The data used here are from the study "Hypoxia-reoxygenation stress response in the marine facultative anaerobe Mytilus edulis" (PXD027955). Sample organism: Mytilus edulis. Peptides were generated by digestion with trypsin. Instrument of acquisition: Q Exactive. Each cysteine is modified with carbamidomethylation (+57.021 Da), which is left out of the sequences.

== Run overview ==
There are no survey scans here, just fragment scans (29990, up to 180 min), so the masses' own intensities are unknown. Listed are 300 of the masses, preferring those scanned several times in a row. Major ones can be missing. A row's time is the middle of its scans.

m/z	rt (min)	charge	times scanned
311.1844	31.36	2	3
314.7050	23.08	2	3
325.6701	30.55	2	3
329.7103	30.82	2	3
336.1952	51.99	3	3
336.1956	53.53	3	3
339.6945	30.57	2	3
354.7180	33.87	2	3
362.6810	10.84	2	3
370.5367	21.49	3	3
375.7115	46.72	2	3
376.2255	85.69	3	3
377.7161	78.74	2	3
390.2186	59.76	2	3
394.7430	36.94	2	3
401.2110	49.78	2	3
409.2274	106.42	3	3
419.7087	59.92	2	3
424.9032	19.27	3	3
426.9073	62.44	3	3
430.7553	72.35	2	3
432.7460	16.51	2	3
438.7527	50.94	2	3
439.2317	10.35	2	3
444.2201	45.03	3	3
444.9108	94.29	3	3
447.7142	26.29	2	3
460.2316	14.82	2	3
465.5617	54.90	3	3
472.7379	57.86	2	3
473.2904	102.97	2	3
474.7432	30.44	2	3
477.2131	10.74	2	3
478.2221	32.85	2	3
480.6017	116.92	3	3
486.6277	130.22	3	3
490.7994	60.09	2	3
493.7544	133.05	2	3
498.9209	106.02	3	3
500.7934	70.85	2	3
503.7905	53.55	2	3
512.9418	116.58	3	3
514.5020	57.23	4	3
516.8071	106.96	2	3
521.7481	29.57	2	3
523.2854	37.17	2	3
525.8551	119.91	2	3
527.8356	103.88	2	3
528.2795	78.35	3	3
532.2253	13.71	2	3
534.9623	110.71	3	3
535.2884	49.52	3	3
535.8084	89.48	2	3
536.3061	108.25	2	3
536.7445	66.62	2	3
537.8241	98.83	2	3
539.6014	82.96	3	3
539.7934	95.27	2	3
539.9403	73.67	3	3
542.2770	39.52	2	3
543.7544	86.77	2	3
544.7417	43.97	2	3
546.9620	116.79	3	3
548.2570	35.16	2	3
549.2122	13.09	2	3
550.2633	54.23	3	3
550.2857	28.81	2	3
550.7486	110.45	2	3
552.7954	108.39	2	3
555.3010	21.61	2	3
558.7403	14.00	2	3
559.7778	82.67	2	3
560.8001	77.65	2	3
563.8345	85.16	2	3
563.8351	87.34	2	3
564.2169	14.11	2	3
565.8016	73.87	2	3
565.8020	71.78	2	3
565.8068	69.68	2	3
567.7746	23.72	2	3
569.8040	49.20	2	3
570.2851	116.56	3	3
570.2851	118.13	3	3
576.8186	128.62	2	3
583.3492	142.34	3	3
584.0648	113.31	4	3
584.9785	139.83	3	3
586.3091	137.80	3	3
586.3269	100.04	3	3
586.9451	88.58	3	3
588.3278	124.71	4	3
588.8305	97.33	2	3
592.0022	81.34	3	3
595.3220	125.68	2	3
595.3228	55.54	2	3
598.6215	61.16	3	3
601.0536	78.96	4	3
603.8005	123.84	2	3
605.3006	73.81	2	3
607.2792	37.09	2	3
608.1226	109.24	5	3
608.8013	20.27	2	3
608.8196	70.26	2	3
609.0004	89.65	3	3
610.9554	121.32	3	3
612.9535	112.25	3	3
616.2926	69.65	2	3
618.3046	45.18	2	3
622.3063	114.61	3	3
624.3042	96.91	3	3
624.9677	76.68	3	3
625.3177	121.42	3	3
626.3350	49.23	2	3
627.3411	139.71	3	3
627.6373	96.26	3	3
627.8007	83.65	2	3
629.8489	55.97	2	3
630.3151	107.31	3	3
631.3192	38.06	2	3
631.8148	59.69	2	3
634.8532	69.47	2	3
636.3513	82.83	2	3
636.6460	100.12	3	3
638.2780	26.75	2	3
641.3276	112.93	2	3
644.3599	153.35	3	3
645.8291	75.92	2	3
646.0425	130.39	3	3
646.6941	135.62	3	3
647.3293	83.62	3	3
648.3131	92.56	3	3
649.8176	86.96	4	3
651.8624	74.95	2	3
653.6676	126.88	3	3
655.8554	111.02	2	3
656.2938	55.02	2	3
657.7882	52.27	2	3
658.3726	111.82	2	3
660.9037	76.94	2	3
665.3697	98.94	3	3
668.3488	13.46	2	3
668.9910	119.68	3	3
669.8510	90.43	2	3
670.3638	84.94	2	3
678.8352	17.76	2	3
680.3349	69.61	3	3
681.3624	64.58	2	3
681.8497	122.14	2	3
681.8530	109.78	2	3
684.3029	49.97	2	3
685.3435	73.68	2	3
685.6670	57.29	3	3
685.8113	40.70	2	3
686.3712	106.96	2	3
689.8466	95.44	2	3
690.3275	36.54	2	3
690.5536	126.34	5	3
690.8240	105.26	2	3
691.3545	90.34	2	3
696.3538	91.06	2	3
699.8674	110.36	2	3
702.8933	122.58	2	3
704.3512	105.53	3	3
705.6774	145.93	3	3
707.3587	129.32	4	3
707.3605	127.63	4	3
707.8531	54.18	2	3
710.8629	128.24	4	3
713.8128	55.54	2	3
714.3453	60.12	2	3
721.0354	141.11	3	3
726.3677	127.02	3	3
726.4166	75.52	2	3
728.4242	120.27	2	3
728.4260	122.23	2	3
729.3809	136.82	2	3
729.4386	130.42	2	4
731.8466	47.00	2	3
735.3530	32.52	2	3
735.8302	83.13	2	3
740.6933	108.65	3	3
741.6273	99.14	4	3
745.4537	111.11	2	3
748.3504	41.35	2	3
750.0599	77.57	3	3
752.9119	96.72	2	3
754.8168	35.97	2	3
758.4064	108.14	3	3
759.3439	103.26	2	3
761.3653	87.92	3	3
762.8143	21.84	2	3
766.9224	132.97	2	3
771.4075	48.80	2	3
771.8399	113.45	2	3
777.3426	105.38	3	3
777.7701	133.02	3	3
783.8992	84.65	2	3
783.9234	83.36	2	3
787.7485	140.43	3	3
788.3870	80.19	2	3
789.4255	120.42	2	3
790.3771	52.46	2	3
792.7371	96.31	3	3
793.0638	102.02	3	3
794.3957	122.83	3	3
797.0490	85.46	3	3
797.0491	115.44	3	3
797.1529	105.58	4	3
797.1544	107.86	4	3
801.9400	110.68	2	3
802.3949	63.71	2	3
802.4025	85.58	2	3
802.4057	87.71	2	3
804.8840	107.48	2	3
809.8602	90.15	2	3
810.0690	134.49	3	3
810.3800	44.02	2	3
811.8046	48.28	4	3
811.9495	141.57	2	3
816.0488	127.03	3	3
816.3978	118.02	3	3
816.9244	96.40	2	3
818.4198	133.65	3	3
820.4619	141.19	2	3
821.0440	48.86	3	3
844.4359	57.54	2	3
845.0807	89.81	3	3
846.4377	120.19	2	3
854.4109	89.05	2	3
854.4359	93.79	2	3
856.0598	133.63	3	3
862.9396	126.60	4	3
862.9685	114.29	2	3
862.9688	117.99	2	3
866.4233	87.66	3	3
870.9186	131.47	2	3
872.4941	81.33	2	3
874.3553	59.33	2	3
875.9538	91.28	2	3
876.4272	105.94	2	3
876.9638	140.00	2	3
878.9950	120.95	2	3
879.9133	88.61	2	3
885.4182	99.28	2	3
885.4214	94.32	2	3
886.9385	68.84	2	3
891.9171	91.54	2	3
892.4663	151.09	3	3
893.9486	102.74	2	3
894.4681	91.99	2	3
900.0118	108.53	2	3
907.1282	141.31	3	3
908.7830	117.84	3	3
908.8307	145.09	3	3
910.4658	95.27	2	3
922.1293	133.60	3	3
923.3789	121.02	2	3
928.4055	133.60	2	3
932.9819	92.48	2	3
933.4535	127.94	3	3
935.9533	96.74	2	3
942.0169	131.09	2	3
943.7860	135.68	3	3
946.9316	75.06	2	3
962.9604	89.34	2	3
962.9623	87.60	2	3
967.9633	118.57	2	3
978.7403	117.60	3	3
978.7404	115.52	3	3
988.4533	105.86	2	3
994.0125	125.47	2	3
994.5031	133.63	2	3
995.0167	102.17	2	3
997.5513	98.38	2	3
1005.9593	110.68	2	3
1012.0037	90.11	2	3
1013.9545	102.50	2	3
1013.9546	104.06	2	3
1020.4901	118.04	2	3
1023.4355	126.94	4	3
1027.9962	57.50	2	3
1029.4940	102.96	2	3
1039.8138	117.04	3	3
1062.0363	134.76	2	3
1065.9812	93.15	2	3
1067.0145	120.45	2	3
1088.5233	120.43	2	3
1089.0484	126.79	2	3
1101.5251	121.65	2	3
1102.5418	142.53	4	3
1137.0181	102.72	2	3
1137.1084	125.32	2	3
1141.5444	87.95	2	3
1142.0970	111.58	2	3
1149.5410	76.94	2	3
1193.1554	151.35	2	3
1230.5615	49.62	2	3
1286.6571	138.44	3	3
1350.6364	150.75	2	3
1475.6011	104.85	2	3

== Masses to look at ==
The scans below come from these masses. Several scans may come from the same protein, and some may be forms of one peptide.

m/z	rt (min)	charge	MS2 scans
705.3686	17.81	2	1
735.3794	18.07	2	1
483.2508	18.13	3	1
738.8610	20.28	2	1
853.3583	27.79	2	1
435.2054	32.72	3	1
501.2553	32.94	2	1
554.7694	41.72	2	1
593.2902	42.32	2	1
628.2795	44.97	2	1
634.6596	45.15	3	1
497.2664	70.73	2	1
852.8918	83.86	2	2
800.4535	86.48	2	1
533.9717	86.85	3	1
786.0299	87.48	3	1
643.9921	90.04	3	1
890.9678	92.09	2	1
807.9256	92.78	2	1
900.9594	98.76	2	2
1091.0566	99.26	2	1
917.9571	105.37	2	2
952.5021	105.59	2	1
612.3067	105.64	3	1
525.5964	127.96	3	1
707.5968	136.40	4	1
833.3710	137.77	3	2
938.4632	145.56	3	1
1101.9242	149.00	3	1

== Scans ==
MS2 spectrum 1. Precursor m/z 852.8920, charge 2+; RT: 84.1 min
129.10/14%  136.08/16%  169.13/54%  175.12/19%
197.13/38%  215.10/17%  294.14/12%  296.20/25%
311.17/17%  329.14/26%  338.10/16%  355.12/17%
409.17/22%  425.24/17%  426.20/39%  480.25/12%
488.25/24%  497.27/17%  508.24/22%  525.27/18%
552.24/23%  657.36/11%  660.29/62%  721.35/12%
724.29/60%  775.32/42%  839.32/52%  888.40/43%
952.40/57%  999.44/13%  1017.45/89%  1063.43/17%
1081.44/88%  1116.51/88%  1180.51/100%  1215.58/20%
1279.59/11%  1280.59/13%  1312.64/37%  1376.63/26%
Sequence: VDNPVVELDGDEM(+15.99)TR - near certain, 99%
From: Isocitrate dehydrogenase [NADP] (MEDL_67662, A0A8S3VHW6)
Fragment ions:
ion	m/z
y1	175.12
y4	552.24
y6	724.29
y7	839.32
y8	952.40
y9	1081.44
y10	1180.51
y11	1279.59
y12	1376.63
b2	215.10
b3	329.14
b4	426.20
b5	525.27
y4-CH4SO	488.25
y6-CH4SO	660.29
y7-CH4SO	775.32
y8-CH4SO	888.40
y9-CH4SO	1017.45
y9-H2O	1063.43
y10-CH4SO	1116.51
y11-CH4SO	1215.58
y12-CH4SO	1312.64
b4-NH3	409.17
b5-NH3	508.24
a5	497.27
PV-CO internal	169.13
PV internal	197.13
PVV internal	296.20
NPV internal	311.17
PVVE internal	425.24
y11 M+1	1280.59

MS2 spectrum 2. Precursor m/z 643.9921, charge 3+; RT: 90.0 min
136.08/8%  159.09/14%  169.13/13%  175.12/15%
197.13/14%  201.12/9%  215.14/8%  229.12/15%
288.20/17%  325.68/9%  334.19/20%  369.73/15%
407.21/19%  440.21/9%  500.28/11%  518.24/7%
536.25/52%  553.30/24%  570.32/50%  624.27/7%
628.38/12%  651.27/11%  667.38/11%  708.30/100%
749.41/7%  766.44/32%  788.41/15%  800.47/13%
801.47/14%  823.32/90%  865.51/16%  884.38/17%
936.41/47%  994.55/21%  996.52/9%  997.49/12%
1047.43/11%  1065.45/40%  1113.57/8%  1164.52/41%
Sequence: IKVDNPVVELDGDEMTR - near certain, 99%
From: Isocitrate dehydrogenase [NADP] (MEDL_67662, A0A8S3VHW6)
Fragment ions:
ion	m/z
y1	175.12
y3	407.21
y4	536.25
y5	651.27
y6	708.30
y7	823.32
y8	936.41
y9	1065.45
y10	1164.52
b5	570.32
b6	667.38
b6²⁺	334.19
b7	766.44
b8	865.51
b9	994.55
y4-H2O	518.24
y9-H2O	1047.43
b5-NH3	553.30
b6-NH3²⁺	325.68
b7-NH3	749.41
PV-CO internal	169.13
PV internal	197.13
VE-CO internal	201.12
VE internal	229.12

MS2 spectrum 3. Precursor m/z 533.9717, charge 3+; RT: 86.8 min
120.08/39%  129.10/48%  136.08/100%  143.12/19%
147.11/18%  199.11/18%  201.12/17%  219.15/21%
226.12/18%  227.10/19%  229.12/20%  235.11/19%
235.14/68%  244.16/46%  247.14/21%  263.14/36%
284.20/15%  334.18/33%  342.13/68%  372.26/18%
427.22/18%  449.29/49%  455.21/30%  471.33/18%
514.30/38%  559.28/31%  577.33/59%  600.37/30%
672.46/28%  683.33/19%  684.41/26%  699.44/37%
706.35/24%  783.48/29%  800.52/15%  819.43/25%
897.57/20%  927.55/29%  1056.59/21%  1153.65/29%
Sequence: VYALPEDIVEVKPK - near certain, 99%
From: PLS3 (MEDL_23495, A0A8S3RSA0)
Fragment ions:
ion	m/z
y1	147.11
y2	244.16
y3	372.26
y4	471.33
y5	600.37
y6	699.44
y8	927.55
y9	1056.59
y10	1153.65
y10²⁺	577.33
b2	263.14
b3	334.18
y1-H2O	129.10
a2	235.14
PE-CO internal	199.11
DI-CO internal	201.12
PE internal	227.10
DI internal	229.12
YA internal	235.11
PED internal	342.13
LPED internal	455.21
PEDIVE internal	683.33
imm. Y	136.08

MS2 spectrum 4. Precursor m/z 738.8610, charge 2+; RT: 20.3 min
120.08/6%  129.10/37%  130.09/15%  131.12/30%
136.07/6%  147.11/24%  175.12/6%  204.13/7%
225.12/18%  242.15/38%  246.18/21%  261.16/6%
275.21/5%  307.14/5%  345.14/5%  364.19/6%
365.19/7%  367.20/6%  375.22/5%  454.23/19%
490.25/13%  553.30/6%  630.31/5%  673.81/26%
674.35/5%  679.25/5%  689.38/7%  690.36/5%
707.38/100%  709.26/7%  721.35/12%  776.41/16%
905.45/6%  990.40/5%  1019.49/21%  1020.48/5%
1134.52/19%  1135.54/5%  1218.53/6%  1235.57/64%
Sequence: IQTDNESAKDEVK - near certain, 99%
From: Kinesin-like protein (MEDL_40370, A0A8S3TA02)
Fragment ions:
ion	m/z
y1	147.11
y2	246.18
y3	375.22
y4	490.25
y6	689.38
y7	776.41
y8	905.45
y9	1019.49
y10	1134.52
y11	1235.57
b2	242.15
y1-H2O	129.10
y1-NH3	130.09
y11-NH3	1218.53
y12-NH3²⁺	673.81
b2-NH3	225.12

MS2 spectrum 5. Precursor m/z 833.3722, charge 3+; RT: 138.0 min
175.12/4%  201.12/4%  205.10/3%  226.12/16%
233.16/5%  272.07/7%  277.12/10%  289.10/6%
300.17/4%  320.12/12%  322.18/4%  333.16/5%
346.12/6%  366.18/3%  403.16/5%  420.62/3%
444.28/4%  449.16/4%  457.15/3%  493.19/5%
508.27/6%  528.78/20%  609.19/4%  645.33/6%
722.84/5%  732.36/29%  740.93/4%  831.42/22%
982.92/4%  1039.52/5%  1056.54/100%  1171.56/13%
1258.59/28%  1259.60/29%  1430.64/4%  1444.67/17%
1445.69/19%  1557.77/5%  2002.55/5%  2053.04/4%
Sequence: GDFECQGFIWSDPQVSHWFR - near certain, 99%
From: Uncharacterized protein (MEDL_42204, A0A8S3T628)
Fragment ions:
ion	m/z
y1	175.12
y2	322.18
y3	508.27
y4	645.33
y5	732.36
y6	831.42
y8	1056.54
y8²⁺	528.78
y9	1171.56
y10	1258.59
y11	1444.67
y11²⁺	722.84
y12	1557.77
b3	320.12
b4	449.16
b5	609.19
y8-NH3	1039.52
GF internal	205.10
PQ internal	226.12
FE internal	277.12
CQ internal	289.10
IW internal	300.17
QGF internal	333.16
CQG internal	346.12
CQGF internal	493.19
y10 M+1	1259.60
y11 M+1	1445.69

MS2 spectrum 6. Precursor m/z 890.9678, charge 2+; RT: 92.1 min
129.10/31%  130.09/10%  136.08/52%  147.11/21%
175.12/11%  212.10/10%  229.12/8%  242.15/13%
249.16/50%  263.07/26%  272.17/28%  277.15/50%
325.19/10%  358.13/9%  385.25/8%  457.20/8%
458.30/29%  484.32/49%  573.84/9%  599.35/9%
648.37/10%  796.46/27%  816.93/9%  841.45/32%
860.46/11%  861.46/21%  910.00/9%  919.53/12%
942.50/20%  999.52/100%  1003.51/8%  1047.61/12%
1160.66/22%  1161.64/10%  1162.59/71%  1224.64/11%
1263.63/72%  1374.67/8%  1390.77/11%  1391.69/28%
Sequence: LYLQTYGTGNADVLPR - near certain, 99%
From: Uncharacterized protein (MEDL_405, A0A8S3PM81)
Fragment ions:
ion	m/z
y1	175.12
y2	272.17
y3	385.25
y4	484.32
y5	599.35
y8	841.45
y9	942.50
y10	999.52
y11	1162.59
y12	1263.63
y13	1391.69
b2	277.15
y13-NH3	1374.67
a2	249.16
LQ internal	242.15
GNAD internal	358.13
imm. Y	136.08

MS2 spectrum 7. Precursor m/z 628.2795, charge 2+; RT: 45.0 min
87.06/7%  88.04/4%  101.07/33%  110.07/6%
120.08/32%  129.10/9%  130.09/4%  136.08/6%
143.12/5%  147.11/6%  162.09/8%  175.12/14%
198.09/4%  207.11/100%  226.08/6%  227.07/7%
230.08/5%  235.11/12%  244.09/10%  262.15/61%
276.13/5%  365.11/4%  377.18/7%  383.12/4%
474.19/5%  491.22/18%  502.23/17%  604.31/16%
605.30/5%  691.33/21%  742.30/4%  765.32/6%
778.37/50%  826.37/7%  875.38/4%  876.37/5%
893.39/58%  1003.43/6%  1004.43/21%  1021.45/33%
Sequence: SFQDSSLNDSR - near certain, 99%
From: PLS3 (MEDL_23495, A0A8S3RSA0)
Fragment ions:
ion	m/z
y1	175.12
y2	262.15
y3	377.18
y4	491.22
y5	604.31
y6	691.33
y7	778.37
y8	893.39
y9	1021.45
b2	235.11
y4-NH3	474.19
y8-H2O	875.38
y8-NH3	876.37
y9-H2O	1003.43
y9-NH3	1004.43
y9-H2O²⁺	502.23
a2	207.11
ND internal	230.08
QD internal	244.09
FQ internal	276.13
imm. N	87.06
imm. D	88.04
imm. Q	101.07
imm. F	120.08

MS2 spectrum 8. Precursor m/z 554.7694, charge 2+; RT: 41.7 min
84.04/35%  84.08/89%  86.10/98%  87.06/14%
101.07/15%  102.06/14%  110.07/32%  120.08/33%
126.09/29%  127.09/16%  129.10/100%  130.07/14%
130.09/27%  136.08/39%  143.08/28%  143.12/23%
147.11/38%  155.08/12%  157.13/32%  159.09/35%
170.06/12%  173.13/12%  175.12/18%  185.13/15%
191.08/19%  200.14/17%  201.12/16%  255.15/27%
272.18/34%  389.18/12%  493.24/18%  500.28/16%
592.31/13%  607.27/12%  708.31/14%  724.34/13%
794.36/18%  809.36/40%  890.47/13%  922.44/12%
Sequence: WLTTSGNSDK - very likely, 95%
From: Uncharacterized protein (MEDL_405, A0A8S3PM81)
Fragment ions:
ion	m/z
y1	147.11
y6	607.27
y7	708.31
y8	809.36
y9	922.44
y1-H2O	129.10
y1-NH3	130.09
a2	272.18
imm. K-NH3	84.08
imm. L/I	86.10
imm. N	87.06
imm. W	159.09

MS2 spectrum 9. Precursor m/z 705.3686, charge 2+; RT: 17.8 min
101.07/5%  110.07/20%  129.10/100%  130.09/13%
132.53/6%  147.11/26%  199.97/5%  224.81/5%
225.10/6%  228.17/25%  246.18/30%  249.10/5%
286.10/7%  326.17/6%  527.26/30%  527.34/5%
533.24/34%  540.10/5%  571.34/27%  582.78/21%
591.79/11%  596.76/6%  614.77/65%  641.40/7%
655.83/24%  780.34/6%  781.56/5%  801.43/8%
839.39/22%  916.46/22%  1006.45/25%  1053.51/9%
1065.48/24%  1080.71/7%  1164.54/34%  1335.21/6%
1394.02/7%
Sequence: VKEHDETPEVVK - near certain, 99%
From: Protein 4.1 homolog,Cytoskeletal protein 4.1,Band 4.1-like protein 1,Band 4.1-like protein 2,Protein 4.1,Band 4.1-like protein 3 (MEDL_32026, A0A8S3SC82)
Fragment ions:
ion	m/z
y1	147.11
y2	246.18
y5	571.34
y7	801.43
y8	916.46
y9	1053.51
y9²⁺	527.26
y10²⁺	591.79
y11²⁺	655.83
b2	228.17
b7	839.39
b9	1065.48
b9²⁺	533.24
b10	1164.54
b10²⁺	582.78
y1-H2O	129.10
y1-NH3	130.09
PEV internal	326.17
imm. H	110.07

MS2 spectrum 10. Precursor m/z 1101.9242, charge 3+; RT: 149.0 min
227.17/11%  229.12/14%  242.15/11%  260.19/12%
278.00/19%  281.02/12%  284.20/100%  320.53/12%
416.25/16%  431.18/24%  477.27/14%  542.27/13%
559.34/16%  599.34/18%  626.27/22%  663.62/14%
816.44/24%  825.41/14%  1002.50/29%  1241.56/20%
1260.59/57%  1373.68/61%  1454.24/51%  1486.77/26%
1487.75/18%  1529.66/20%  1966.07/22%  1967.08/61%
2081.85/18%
Sequence: IGLLSDINLM(+15.99)NHPGLVLLLEEGEEQADLLK at M+1 - toss-up, 55%; or IGLLSDIN(+0.98)LM(+15.99)NHPGLVLLLEEGEEQADLLK - long shot, 15%; or IGLLSDINLM(+15.99)N(+0.98)HPGLVLLLEEGEEQADLLK - long shot, 15%
Either deamidation, or the instrument picked a heavier isotope.
From: PLS3 (MEDL_23495, A0A8S3RSA0)
Fragment ions under the best match:
ion	m/z
y2	260.19
y5	559.34
y7	816.44
y9	1002.50
y11	1260.59
y12	1373.68
y13	1486.77
y18	1966.07
b3	284.20
b6	599.34
LL internal	227.17
DI internal	229.12
y18 M+1	1967.08

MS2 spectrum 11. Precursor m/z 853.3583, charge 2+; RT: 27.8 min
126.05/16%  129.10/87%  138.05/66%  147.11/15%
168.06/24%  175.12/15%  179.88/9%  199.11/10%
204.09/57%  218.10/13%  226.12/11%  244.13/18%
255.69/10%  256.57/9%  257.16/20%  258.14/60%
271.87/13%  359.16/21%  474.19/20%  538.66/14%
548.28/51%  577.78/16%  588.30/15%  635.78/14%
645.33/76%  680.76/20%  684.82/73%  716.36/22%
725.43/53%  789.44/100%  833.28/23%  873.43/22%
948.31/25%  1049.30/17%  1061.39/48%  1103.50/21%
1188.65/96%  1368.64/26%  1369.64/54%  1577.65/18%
Sequence: KDDDEDDDIGGNAAQK - near certain, 99%
From: Kinesin-like protein (MEDL_40370, A0A8S3TA02)
Fragment ions:
ion	m/z
y1	147.11
y6	588.30
y7	645.33
y9	873.43
y11	1103.50
b2	244.13
b3	359.16
b4	474.19
b7	833.28
b8	948.31
b9	1061.39
b13²⁺	680.76
y1-H2O	129.10
y2-H2O	257.16
y2-NH3	258.14
b2-H2O	226.12

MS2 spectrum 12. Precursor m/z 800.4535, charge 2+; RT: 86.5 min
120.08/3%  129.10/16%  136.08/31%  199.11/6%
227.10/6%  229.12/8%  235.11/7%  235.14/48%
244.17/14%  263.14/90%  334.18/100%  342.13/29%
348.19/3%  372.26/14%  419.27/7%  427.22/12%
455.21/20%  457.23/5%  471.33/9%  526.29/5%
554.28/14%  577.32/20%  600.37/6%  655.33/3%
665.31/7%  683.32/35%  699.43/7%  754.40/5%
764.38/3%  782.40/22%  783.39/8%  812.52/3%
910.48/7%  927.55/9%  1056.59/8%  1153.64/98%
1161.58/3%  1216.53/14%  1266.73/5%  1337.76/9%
Same neutral mass as scan 3, at another charge and at about the same time. Recurring here: scan 3's y3, y4, y5, y6, y8, y9, y10 and y10²⁺.
Sequence: VYALPEDIVEVKPK - near certain, 99%
From: PLS3 (MEDL_23495, A0A8S3RSA0)
Fragment ions:
ion	m/z
y2	244.17
y3	372.26
y4	471.33
y5	600.37
y6	699.43
y7	812.52
y8	927.55
y9	1056.59
y10	1153.64
y10²⁺	577.32
y11	1266.73
y12	1337.76
b2	263.14
b3	334.18
y1-H2O	129.10
a2	235.14
PE-CO internal	199.11
PE internal	227.10
DI internal	229.12
YA internal	235.11
PED internal	342.13
YAL internal	348.19
LPED internal	455.21
EDIV internal	457.23
PEDIV internal	554.28
PEDIVE internal	683.32
imm. Y	136.08

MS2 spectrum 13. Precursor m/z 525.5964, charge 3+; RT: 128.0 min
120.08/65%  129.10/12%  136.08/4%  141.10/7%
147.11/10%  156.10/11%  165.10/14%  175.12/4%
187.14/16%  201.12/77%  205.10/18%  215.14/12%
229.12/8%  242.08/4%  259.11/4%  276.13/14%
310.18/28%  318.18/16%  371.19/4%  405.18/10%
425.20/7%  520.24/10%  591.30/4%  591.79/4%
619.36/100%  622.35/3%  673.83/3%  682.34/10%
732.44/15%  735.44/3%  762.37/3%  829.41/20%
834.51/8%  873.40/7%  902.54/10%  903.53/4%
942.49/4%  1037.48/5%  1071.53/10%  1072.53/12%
Sequence: DIFQEIFEKDYK - near certain, 99%
From: Isocitrate dehydrogenase [NADP] (MEDL_67662, A0A8S3VHW6)
Fragment ions:
ion	m/z
y1	147.11
y2	310.18
y3	425.20
y5	682.34
y6	829.41
y7	942.49
y8	1071.53
y10²⁺	673.83
b2	229.12
y1-H2O	129.10
y9-H2O²⁺	591.30
y9-NH3²⁺	591.79
a2	201.12
FQ internal	276.13
QEI internal	371.19
FQE internal	405.18
FEKD internal	520.24
imm. F	120.08
imm. Y	136.08
y8 M+1	1072.53

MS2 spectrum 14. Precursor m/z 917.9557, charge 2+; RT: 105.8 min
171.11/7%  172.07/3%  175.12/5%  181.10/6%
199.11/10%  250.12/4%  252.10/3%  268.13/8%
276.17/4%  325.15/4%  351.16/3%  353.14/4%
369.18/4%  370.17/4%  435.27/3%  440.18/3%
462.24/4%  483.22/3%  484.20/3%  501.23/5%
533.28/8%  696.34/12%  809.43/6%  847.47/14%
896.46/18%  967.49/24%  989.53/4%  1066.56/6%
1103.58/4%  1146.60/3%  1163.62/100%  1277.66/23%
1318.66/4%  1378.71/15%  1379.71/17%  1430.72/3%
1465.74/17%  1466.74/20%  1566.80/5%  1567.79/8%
Sequence: GNPTSTNPVASIYAWTR - near certain, 99%
From: Isocitrate dehydrogenase [NADP] (MEDL_67662, A0A8S3VHW6)
Fragment ions:
ion	m/z
y1	175.12
y2	276.17
y3	462.24
y4	533.28
y5	696.34
y6	809.43
y7	896.46
y8	967.49
y9	1066.56
y10	1163.62
y11	1277.66
y12	1378.71
y13	1465.74
b2	172.07
b4	370.17
b3-NH3	252.10
b4-NH3	353.14
b5-NH3	440.18
VA internal	171.11
PT-H2O internal	181.10
PT internal	199.11
PTSTN internal	501.23
y12 M+1	1379.71
y13 M+1	1466.74

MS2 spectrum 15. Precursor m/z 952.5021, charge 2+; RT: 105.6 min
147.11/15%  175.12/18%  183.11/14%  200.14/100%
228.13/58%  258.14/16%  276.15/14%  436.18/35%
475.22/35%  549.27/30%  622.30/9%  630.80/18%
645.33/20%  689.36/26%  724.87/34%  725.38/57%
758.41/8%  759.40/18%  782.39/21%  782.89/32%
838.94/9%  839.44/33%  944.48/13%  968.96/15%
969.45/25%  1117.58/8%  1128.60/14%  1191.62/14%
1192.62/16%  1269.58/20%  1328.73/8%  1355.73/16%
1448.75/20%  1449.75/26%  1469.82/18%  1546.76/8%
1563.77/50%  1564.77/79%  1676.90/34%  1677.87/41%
Sequence: NILN(+0.98)GTVFREPILCEK - near certain, 98%
From: Isocitrate dehydrogenase [NADP] (MEDL_67662, A0A8S3VHW6)
Fragment ions:
ion	m/z
y1	147.11
y2	276.15
y3	436.18
y4	549.27
y6	759.40
y9	1191.62
y12	1448.75
y13	1563.77
y13²⁺	782.39
y14²⁺	838.94
b2	228.13
b12	1355.73
y2-H2O	258.14
y5-NH3	645.33
y13-NH3	1546.76
a2	200.14
y13²⁺ M+1	782.89
y9 M+1	1192.62
y12 M+1	1449.75
y13 M+1	1564.77

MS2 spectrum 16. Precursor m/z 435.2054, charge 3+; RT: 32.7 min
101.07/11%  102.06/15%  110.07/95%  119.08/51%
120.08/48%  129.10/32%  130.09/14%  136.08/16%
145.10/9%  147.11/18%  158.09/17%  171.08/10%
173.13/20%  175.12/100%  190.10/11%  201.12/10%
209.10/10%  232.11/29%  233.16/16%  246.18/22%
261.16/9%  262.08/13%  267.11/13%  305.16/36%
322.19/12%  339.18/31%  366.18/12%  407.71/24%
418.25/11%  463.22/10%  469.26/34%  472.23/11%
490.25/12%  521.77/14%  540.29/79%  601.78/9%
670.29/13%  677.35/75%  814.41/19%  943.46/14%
Sequence: TCVEHHAFFR - near certain, 99%
From: Protein 4.1 homolog,Cytoskeletal protein 4.1,Band 4.1-like protein 1,Band 4.1-like protein 2,Protein 4.1,Band 4.1-like protein 3 (MEDL_32026, A0A8S3SC82)
Fragment ions:
ion	m/z
y1	175.12
y2	322.19
y3	469.26
y4	540.29
y5	677.35
y5²⁺	339.18
y6	814.41
y6²⁺	407.71
y7	943.46
y7²⁺	472.23
y8²⁺	521.77
y9²⁺	601.78
b2	262.08
y1-NH3	158.09
y2-NH3	305.16
y7-H2O²⁺	463.22
HA internal	209.10
EH internal	267.11
VEH internal	366.18
imm. E	102.06
imm. H	110.07
imm. F	120.08

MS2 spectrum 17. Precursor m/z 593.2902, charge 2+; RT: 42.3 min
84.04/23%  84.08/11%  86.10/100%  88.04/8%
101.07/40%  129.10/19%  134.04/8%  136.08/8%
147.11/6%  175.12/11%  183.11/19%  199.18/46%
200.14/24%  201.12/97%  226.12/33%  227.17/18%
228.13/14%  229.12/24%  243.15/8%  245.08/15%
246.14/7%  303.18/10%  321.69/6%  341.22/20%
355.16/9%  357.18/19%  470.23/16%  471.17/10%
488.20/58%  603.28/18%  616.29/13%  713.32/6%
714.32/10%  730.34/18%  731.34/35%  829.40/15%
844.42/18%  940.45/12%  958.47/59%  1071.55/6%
Sequence: DLQVNKPQED - near certain, 99%
From: PLS3 (MEDL_23495, A0A8S3RSA0)
Fragment ions:
ion	m/z
y1	134.04
y4	488.20
y5	616.29
y6	730.34
y7	829.40
b2	229.12
b3	357.18
y2-H2O	245.08
y4-NH3	471.17
y8-H2O²⁺	470.23
a1	88.04
a2	201.12
QV-CO internal	200.14
PQ internal	226.12
QV internal	228.13
NK internal	243.15
PQE internal	355.16
imm. E-H2O	84.04
imm. K-NH3	84.08
imm. L/I	86.10
imm. Q	101.07
Likely interfering peptide: IINIQNGEQR, charge 2, m/z 592.82; its peaks: y1 175.12, b2 227.17, y2 303.18, b3 341.22, y5 603.28, y6 731.34, y7 844.42, y8 958.47, y9 1071.55

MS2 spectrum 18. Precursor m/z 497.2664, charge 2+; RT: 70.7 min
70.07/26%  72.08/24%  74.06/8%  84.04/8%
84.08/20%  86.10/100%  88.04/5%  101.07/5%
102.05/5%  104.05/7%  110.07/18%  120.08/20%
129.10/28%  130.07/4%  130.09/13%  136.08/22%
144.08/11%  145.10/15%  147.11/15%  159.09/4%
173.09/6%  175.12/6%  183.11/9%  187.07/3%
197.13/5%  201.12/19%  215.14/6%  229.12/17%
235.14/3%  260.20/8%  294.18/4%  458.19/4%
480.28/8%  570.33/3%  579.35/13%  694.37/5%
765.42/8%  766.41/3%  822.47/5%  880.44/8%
Sequence: LDADVGYLK - near certain, 99%
From: Uncharacterized protein (MEDL_405, A0A8S3PM81)
Fragment ions:
ion	m/z
y1	147.11
y2	260.20
y4	480.28
y5	579.35
y6	694.37
y7	765.42
y8	880.44
b2	229.12
y1-H2O	129.10
y1-NH3	130.09
a2	201.12
DA internal	187.07
imm. V	72.08
imm. K-NH3	84.08
imm. L/I	86.10
imm. D	88.04
imm. Y	136.08

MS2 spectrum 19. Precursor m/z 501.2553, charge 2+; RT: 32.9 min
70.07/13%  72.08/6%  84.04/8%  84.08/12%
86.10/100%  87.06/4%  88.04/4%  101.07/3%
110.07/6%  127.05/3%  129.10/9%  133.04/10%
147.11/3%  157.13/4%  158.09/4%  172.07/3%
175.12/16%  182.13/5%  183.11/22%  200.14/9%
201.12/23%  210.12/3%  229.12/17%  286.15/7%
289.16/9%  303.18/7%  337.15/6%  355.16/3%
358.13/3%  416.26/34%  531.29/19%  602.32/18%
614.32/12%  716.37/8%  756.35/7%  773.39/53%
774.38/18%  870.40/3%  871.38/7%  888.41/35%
Sequence: LDGNADLQR - near certain, 99%
From: Isocitrate dehydrogenase [NADP] (MEDL_67662, A0A8S3VHW6)
Fragment ions:
ion	m/z
y1	175.12
y2	303.18
y3	416.26
y4	531.29
y5	602.32
y6	716.37
y7	773.39
y8	888.41
b2	229.12
y1-NH3	158.09
y2-NH3	286.15
y7-NH3	756.35
y8-H2O	870.40
y8-NH3	871.38
a2	201.12
GN internal	172.07
DGNA internal	358.13
imm. Q-NH3	84.04
imm. L/I	86.10
imm. N	87.06
imm. D	88.04
imm. Q	101.07

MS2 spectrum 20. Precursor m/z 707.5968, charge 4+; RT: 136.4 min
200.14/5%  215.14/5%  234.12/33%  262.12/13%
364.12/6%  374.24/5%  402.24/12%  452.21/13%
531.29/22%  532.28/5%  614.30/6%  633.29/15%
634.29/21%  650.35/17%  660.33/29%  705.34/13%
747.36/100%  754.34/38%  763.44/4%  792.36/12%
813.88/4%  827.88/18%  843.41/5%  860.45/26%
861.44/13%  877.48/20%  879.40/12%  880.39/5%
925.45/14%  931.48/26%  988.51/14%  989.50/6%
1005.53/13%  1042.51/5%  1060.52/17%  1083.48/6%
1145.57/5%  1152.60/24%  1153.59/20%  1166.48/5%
Sequence: NVKPEHYLYTM(+15.99)DFLEAISEELNR - very likely, 90%
From: Isocitrate dehydrogenase [NADP] (MEDL_67662, A0A8S3VHW6)
Fragment ions:
ion	m/z
y3	402.24
y4	531.29
y5	660.33
y6	747.36
y7	860.45
y8	931.48
y9	1060.52
b12²⁺	754.34
b13²⁺	827.88
y9-H2O	1042.51
b10-H2O²⁺	614.30
TM(+15.99)D internal	364.12

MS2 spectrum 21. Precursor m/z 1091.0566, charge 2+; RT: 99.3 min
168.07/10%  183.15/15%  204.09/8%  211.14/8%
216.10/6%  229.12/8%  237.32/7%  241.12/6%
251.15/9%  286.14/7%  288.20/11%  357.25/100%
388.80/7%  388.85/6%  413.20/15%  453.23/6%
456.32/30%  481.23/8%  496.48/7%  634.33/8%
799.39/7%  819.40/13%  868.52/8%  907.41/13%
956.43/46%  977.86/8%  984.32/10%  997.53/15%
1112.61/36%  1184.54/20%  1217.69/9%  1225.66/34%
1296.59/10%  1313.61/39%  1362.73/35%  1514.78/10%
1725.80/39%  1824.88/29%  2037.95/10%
Sequence: VEGYEQLHLDEPVTDVPLK - very likely, 90%
From: Uncharacterized protein (MEDL_405, A0A8S3PM81)
Fragment ions:
ion	m/z
y3	357.25
y4	456.32
y8	868.52
y11	1225.66
y12	1362.73
b2	229.12
b3	286.14
b7	819.40
b8	956.43
b10	1184.54
b11	1313.61
b15	1725.80
b16	1824.88
b11-NH3	1296.59
PL-CO internal	183.15
PL internal	211.14
LH internal	251.15
PVTD internal	413.20

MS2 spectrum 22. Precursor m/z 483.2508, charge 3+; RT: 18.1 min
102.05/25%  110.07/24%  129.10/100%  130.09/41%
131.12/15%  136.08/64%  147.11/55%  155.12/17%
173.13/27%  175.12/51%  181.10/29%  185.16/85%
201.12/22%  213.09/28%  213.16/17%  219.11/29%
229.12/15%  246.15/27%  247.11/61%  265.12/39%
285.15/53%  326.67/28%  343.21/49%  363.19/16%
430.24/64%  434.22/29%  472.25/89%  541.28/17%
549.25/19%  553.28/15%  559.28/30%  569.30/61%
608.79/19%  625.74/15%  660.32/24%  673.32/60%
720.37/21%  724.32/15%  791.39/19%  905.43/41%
Sequence: IVETVNNKDASEK at M+1 - very likely, 90%
From: Protein 4.1 homolog,Cytoskeletal protein 4.1,Band 4.1-like protein 1,Band 4.1-like protein 2,Protein 4.1,Band 4.1-like protein 3 (MEDL_32026, A0A8S3SC82)
Fragment ions:
ion	m/z
y1	147.11
y3	363.19
y4	434.22
y5	549.25
y7	791.39
y8	905.43
y10²⁺	553.28
b2	213.16
y1-H2O	129.10
y1-NH3	130.09
y6-NH3	660.32
y11-H2O²⁺	608.79
a2	185.16
imm. E	102.05

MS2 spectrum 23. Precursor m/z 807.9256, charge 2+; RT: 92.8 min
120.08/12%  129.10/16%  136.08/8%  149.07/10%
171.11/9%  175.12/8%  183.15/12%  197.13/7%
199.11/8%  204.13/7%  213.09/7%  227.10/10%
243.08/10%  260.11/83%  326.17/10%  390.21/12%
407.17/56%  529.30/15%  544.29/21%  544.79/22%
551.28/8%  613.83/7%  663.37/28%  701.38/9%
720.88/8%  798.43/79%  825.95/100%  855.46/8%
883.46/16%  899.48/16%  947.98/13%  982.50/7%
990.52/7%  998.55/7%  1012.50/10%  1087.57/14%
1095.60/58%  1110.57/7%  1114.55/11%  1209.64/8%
Sequence: MQFIPVTPPVQETK - very likely, 90%
From: Protein 4.1 homolog,Cytoskeletal protein 4.1,Band 4.1-like protein 1,Band 4.1-like protein 2,Protein 4.1,Band 4.1-like protein 3 (MEDL_32026, A0A8S3SC82)
Fragment ions:
ion	m/z
y6	701.38
y7	798.43
y8	899.48
y9	998.55
y10	1095.60
b2	260.11
b3	407.17
y1-H2O	129.10
b2-NH3	243.08
TP-CO internal	171.11
PV internal	197.13
TP internal	199.11
PPVQE internal	551.28
imm. F	120.08

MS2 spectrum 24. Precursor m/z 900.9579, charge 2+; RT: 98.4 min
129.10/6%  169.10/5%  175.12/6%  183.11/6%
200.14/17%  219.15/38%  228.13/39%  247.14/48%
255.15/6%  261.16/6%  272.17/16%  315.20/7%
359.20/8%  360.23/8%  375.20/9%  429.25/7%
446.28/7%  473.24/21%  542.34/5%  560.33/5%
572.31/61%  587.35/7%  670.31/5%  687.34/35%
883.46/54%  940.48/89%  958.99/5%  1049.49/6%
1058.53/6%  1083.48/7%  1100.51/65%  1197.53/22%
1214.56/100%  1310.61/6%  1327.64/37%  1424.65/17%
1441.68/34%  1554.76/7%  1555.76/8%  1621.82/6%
Sequence: VFLNLNCGPVDVNSPR - near certain, 99%
From: a variant or close relative of Uncharacterized protein (MEDL_405, A0A8S3PM81)
Fragment ions:
ion	m/z
y1	175.12
y2	272.17
y3	359.20
y4	473.24
y5	572.31
y6	687.34
y8	883.46
y9	940.48
y10	1100.51
y11	1214.56
y12	1327.64
y13	1441.68
y14	1554.76
b2	247.14
b3	360.23
b5	587.35
y2-NH3	255.15
y6-NH3	670.31
y10-NH3	1083.48
y11-NH3	1197.53
y12-NH3	1310.61
y13-NH3	1424.65
a2	219.15
LN-CO internal	200.14
LN internal	228.13
FL internal	261.16
FLN internal	375.20
y14 M+1	1555.76

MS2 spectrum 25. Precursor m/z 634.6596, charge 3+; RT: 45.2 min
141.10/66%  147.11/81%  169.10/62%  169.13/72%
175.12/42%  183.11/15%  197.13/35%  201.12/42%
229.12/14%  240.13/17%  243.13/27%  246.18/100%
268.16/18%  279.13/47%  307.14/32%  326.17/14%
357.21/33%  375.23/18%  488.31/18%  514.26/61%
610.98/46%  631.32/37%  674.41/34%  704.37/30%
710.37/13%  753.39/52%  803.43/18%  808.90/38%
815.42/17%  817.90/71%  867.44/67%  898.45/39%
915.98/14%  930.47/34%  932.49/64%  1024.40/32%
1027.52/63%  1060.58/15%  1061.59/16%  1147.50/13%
Sequence: APVESDDKKEESVIEVK - near certain, 99%
From: Protein 4.1 homolog,Cytoskeletal protein 4.1,Band 4.1-like protein 1,Band 4.1-like protein 2,Protein 4.1,Band 4.1-like protein 3 (MEDL_32026, A0A8S3SC82)
Fragment ions:
ion	m/z
y1	147.11
y2	246.18
y3	375.23
y4	488.31
y6	674.41
y8	932.49
y9	1060.58
y13²⁺	753.39
y14²⁺	817.90
y15²⁺	867.44
y16²⁺	915.98
y16³⁺	610.98
b2	169.10
b3	268.16
y3-H2O	357.21
y14-H2O²⁺	808.90
a2	141.10
PV-CO internal	169.13
PV internal	197.13
VE-CO internal	201.12
VE internal	229.12
IE internal	243.13
PVE internal	326.17
y9 M+1	1061.59

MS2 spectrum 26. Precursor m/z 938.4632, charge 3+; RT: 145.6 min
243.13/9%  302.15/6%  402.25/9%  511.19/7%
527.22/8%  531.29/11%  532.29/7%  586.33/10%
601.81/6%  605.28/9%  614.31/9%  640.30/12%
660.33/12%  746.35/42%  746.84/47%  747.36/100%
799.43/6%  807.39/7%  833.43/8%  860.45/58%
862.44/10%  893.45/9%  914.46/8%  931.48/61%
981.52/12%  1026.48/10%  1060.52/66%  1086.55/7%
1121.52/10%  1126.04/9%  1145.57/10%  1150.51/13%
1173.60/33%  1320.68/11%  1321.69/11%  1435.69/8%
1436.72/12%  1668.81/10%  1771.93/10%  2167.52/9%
Sequence: NVKPEHYLYTMDFLEAISEELNR at M+2 - near certain, 98%
From: Isocitrate dehydrogenase [NADP] (MEDL_67662, A0A8S3VHW6)
Fragment ions:
ion	m/z
y3	402.25
y4	531.29
y5	660.33
y6	747.36
y7	860.45
y8	931.48
y9	1060.52
y10	1173.60
y11	1320.68
y12	1435.69
b8	981.52
b12²⁺	746.35
y8-NH3	914.46
b10-H2O²⁺	614.31
LE internal	243.13
YTMD internal	511.19
PEHY internal	527.22
b12²⁺ M+1	746.84
y11 M+1	1321.69

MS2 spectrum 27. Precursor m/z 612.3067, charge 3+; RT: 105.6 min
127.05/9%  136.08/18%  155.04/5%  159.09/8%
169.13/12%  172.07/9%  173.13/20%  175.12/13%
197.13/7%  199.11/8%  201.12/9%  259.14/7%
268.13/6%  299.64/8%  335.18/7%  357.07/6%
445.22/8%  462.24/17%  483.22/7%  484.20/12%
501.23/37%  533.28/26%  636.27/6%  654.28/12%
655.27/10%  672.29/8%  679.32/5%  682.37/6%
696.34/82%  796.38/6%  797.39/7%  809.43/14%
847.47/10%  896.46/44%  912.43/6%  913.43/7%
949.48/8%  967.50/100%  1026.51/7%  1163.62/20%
Same neutral mass as scan 14, in a different charge state and at about the same time. Shared peaks include scan 14's y1, y3, y4, y5, y6, y7, y8 and y10.
Sequence: GNPTSTNPVASIYAWTR - near certain, 99%
From: Isocitrate dehydrogenase [NADP] (MEDL_67662, A0A8S3VHW6)
Fragment ions:
ion	m/z
y1	175.12
y3	462.24
y4	533.28
y5	696.34
y6	809.43
y7	896.46
y8	967.50
y10	1163.62
b2	172.07
b7	672.29
y2-NH3	259.14
y3-NH3	445.22
y5-NH3	679.32
y8-H2O	949.48
b2-NH3	155.04
b7-H2O	654.28
b7-NH3	655.27
PV-CO internal	169.13
SI-CO internal	173.13
PV internal	197.13
PT internal	199.11
SI internal	201.12
PTSTN internal	501.23
imm. Y	136.08
imm. W	159.09

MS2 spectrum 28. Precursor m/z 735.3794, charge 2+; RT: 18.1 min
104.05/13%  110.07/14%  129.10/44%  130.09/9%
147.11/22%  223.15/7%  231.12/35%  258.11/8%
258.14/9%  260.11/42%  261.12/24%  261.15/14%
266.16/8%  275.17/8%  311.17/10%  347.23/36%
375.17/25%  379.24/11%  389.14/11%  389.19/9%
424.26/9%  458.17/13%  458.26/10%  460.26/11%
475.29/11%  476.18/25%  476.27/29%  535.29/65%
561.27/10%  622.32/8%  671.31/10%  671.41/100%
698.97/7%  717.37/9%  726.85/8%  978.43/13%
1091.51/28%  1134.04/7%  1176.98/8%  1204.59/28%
Sequence: KHILNQSDCINK - very likely, 90%
From: Large ribosomal subunit protein mL62 (MEDL_53193, A0A8S3UAD4)
Fragment ions:
ion	m/z
y1	147.11
y2	261.15
y8	978.43
y9	1091.51
y10	1204.59
b2	266.16
b3	379.24
y1-H2O	129.10
y1-NH3	130.09
prec-NH3²⁺	726.85
imm. H	110.07

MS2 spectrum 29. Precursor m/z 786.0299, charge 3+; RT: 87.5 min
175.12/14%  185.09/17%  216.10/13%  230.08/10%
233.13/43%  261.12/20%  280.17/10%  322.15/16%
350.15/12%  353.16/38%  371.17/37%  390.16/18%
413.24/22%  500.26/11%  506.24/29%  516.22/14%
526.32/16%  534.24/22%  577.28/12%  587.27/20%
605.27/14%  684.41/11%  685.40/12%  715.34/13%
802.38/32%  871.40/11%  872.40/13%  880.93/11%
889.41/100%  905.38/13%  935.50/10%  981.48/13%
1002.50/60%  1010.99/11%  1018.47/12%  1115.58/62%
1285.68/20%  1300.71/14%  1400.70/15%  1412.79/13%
Sequence: DGYPYETEDGILISSQSHSTR at M+1 - very likely, 90%
From: Protein 4.1 homolog,Cytoskeletal protein 4.1,Band 4.1-like protein 1,Band 4.1-like protein 2,Protein 4.1,Band 4.1-like protein 3 (MEDL_32026, A0A8S3SC82)
Fragment ions:
ion	m/z
y1	175.12
y4	500.26
y6	715.34
y7	802.38
y8	889.41
y9	1002.50
y10	1115.58
y12	1285.68
y13	1400.70
y8-H2O	871.40
y8-NH3	872.40
SQ internal	216.10
YP-CO internal	233.13
YP internal	261.12
QSH internal	353.16
PYE internal	390.16

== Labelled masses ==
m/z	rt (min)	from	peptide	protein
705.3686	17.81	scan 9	VKEHDETPEVVK	Protein 4.1 homolog,Cytoskeletal protein 4.1,Band 4.1-like protein 1,Band 4.1-like protein 2,Protein 4.1,Band 4.1-like protein 3 (A0A8S3SC82)
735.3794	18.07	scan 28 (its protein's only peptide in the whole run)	KHILNQSDCINK	Large ribosomal subunit protein mL62 (A0A8S3UAD4) (rests on one peptide)
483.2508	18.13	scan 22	IVETVNNKDASEK at M+1	Protein 4.1 homolog,Cytoskeletal protein 4.1,Band 4.1-like protein 1,Band 4.1-like protein 2,Protein 4.1,Band 4.1-like protein 3 (A0A8S3SC82)
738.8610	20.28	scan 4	IQTDNESAKDEVK	Kinesin-like protein (A0A8S3TA02)
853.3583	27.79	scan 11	KDDDEDDDIGGNAAQK	Kinesin-like protein (A0A8S3TA02)
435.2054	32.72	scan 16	TCVEHHAFFR	Protein 4.1 homolog,Cytoskeletal protein 4.1,Band 4.1-like protein 1,Band 4.1-like protein 2,Protein 4.1,Band 4.1-like protein 3 (A0A8S3SC82)
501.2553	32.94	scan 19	LDGNADLQR	Isocitrate dehydrogenase [NADP] (A0A8S3VHW6)
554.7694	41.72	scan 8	WLTTSGNSDK	Uncharacterized protein (A0A8S3PM81)
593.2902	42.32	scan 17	DLQVNKPQED	PLS3 (A0A8S3RSA0)
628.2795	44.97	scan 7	SFQDSSLNDSR	PLS3 (A0A8S3RSA0)
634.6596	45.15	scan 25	APVESDDKKEESVIEVK	Protein 4.1 homolog,Cytoskeletal protein 4.1,Band 4.1-like protein 1,Band 4.1-like protein 2,Protein 4.1,Band 4.1-like protein 3 (A0A8S3SC82)
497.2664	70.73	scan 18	LDADVGYLK	Uncharacterized protein (A0A8S3PM81)
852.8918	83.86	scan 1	VDNPVVELDGDEM(+15.99)TR	Isocitrate dehydrogenase [NADP] (A0A8S3VHW6)
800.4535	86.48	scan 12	VYALPEDIVEVKPK	PLS3 (A0A8S3RSA0)
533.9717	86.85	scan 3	VYALPEDIVEVKPK	PLS3 (A0A8S3RSA0)
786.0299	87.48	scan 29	DGYPYETEDGILISSQSHSTR at M+1	Protein 4.1 homolog,Cytoskeletal protein 4.1,Band 4.1-like protein 1,Band 4.1-like protein 2,Protein 4.1,Band 4.1-like protein 3 (A0A8S3SC82)
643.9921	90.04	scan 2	IKVDNPVVELDGDEMTR	Isocitrate dehydrogenase [NADP] (A0A8S3VHW6)
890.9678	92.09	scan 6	LYLQTYGTGNADVLPR	Uncharacterized protein (A0A8S3PM81)
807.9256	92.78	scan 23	MQFIPVTPPVQETK	Protein 4.1 homolog,Cytoskeletal protein 4.1,Band 4.1-like protein 1,Band 4.1-like protein 2,Protein 4.1,Band 4.1-like protein 3 (A0A8S3SC82)
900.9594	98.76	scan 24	VFLNLNCGPVDVNSPR	a variant or close relative of Uncharacterized protein (A0A8S3PM81)
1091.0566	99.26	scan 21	VEGYEQLHLDEPVTDVPLK	Uncharacterized protein (A0A8S3PM81)
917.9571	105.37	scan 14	GNPTSTNPVASIYAWTR	Isocitrate dehydrogenase [NADP] (A0A8S3VHW6)
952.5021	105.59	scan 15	NILN(+0.98)GTVFREPILCEK	Isocitrate dehydrogenase [NADP] (A0A8S3VHW6)
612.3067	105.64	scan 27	GNPTSTNPVASIYAWTR	Isocitrate dehydrogenase [NADP] (A0A8S3VHW6)
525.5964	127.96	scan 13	DIFQEIFEKDYK	Isocitrate dehydrogenase [NADP] (A0A8S3VHW6)
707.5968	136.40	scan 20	NVKPEHYLYTM(+15.99)DFLEAISEELNR	Isocitrate dehydrogenase [NADP] (A0A8S3VHW6)
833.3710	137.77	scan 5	GDFECQGFIWSDPQVSHWFR	Uncharacterized protein (A0A8S3T628)
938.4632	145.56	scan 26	NVKPEHYLYTMDFLEAISEELNR at M+2	Isocitrate dehydrogenase [NADP] (A0A8S3VHW6)
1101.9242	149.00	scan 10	IGLLSDINLM(+15.99)NHPGLVLLLEEGEEQADLLK at M+1 (uncertain)	PLS3 (A0A8S3RSA0)

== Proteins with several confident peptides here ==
- Scans 1, 2, 13, 14, 15, 19, 20, 26 and 27: 7 peptides of Isocitrate dehydrogenase [NADP] (MEDL_67662, A0A8S3VHW6). These scans cover residues 42-58, 139-154, 262-273, 359-375, 383-391 and 422-444 of its 448 residues.
- Scans 3, 7, 10, 12 and 17: 4 peptides of PLS3 (MEDL_23495, A0A8S3RSA0). These scans cover residues 45-74, 342-352, 398-411 and 424-433 of its 433 residues.
- Scans 4 and 11: 2 peptides of Kinesin-like protein (MEDL_40370, A0A8S3TA02). These scans cover residues 489-501 and 828-843 of its 981 residues.
- Scans 6, 8, 18, 21 and 24: 5 peptides of Uncharacterized protein (MEDL_405, A0A8S3PM81) or of its close relatives.
- Scans 9, 16, 22, 23, 25 and 29: 6 peptides of Protein 4.1 homolog,Cytoskeletal protein 4.1,Band 4.1-like protein 1,Band 4.1-like protein 2,Protein 4.1,Band 4.1-like protein 3 (MEDL_32026, A0A8S3SC82). These scans cover residues 487-496, 830-842, 1236-1252, 1282-1293, 1638-1651 and 1740-1760 of its 1837 residues.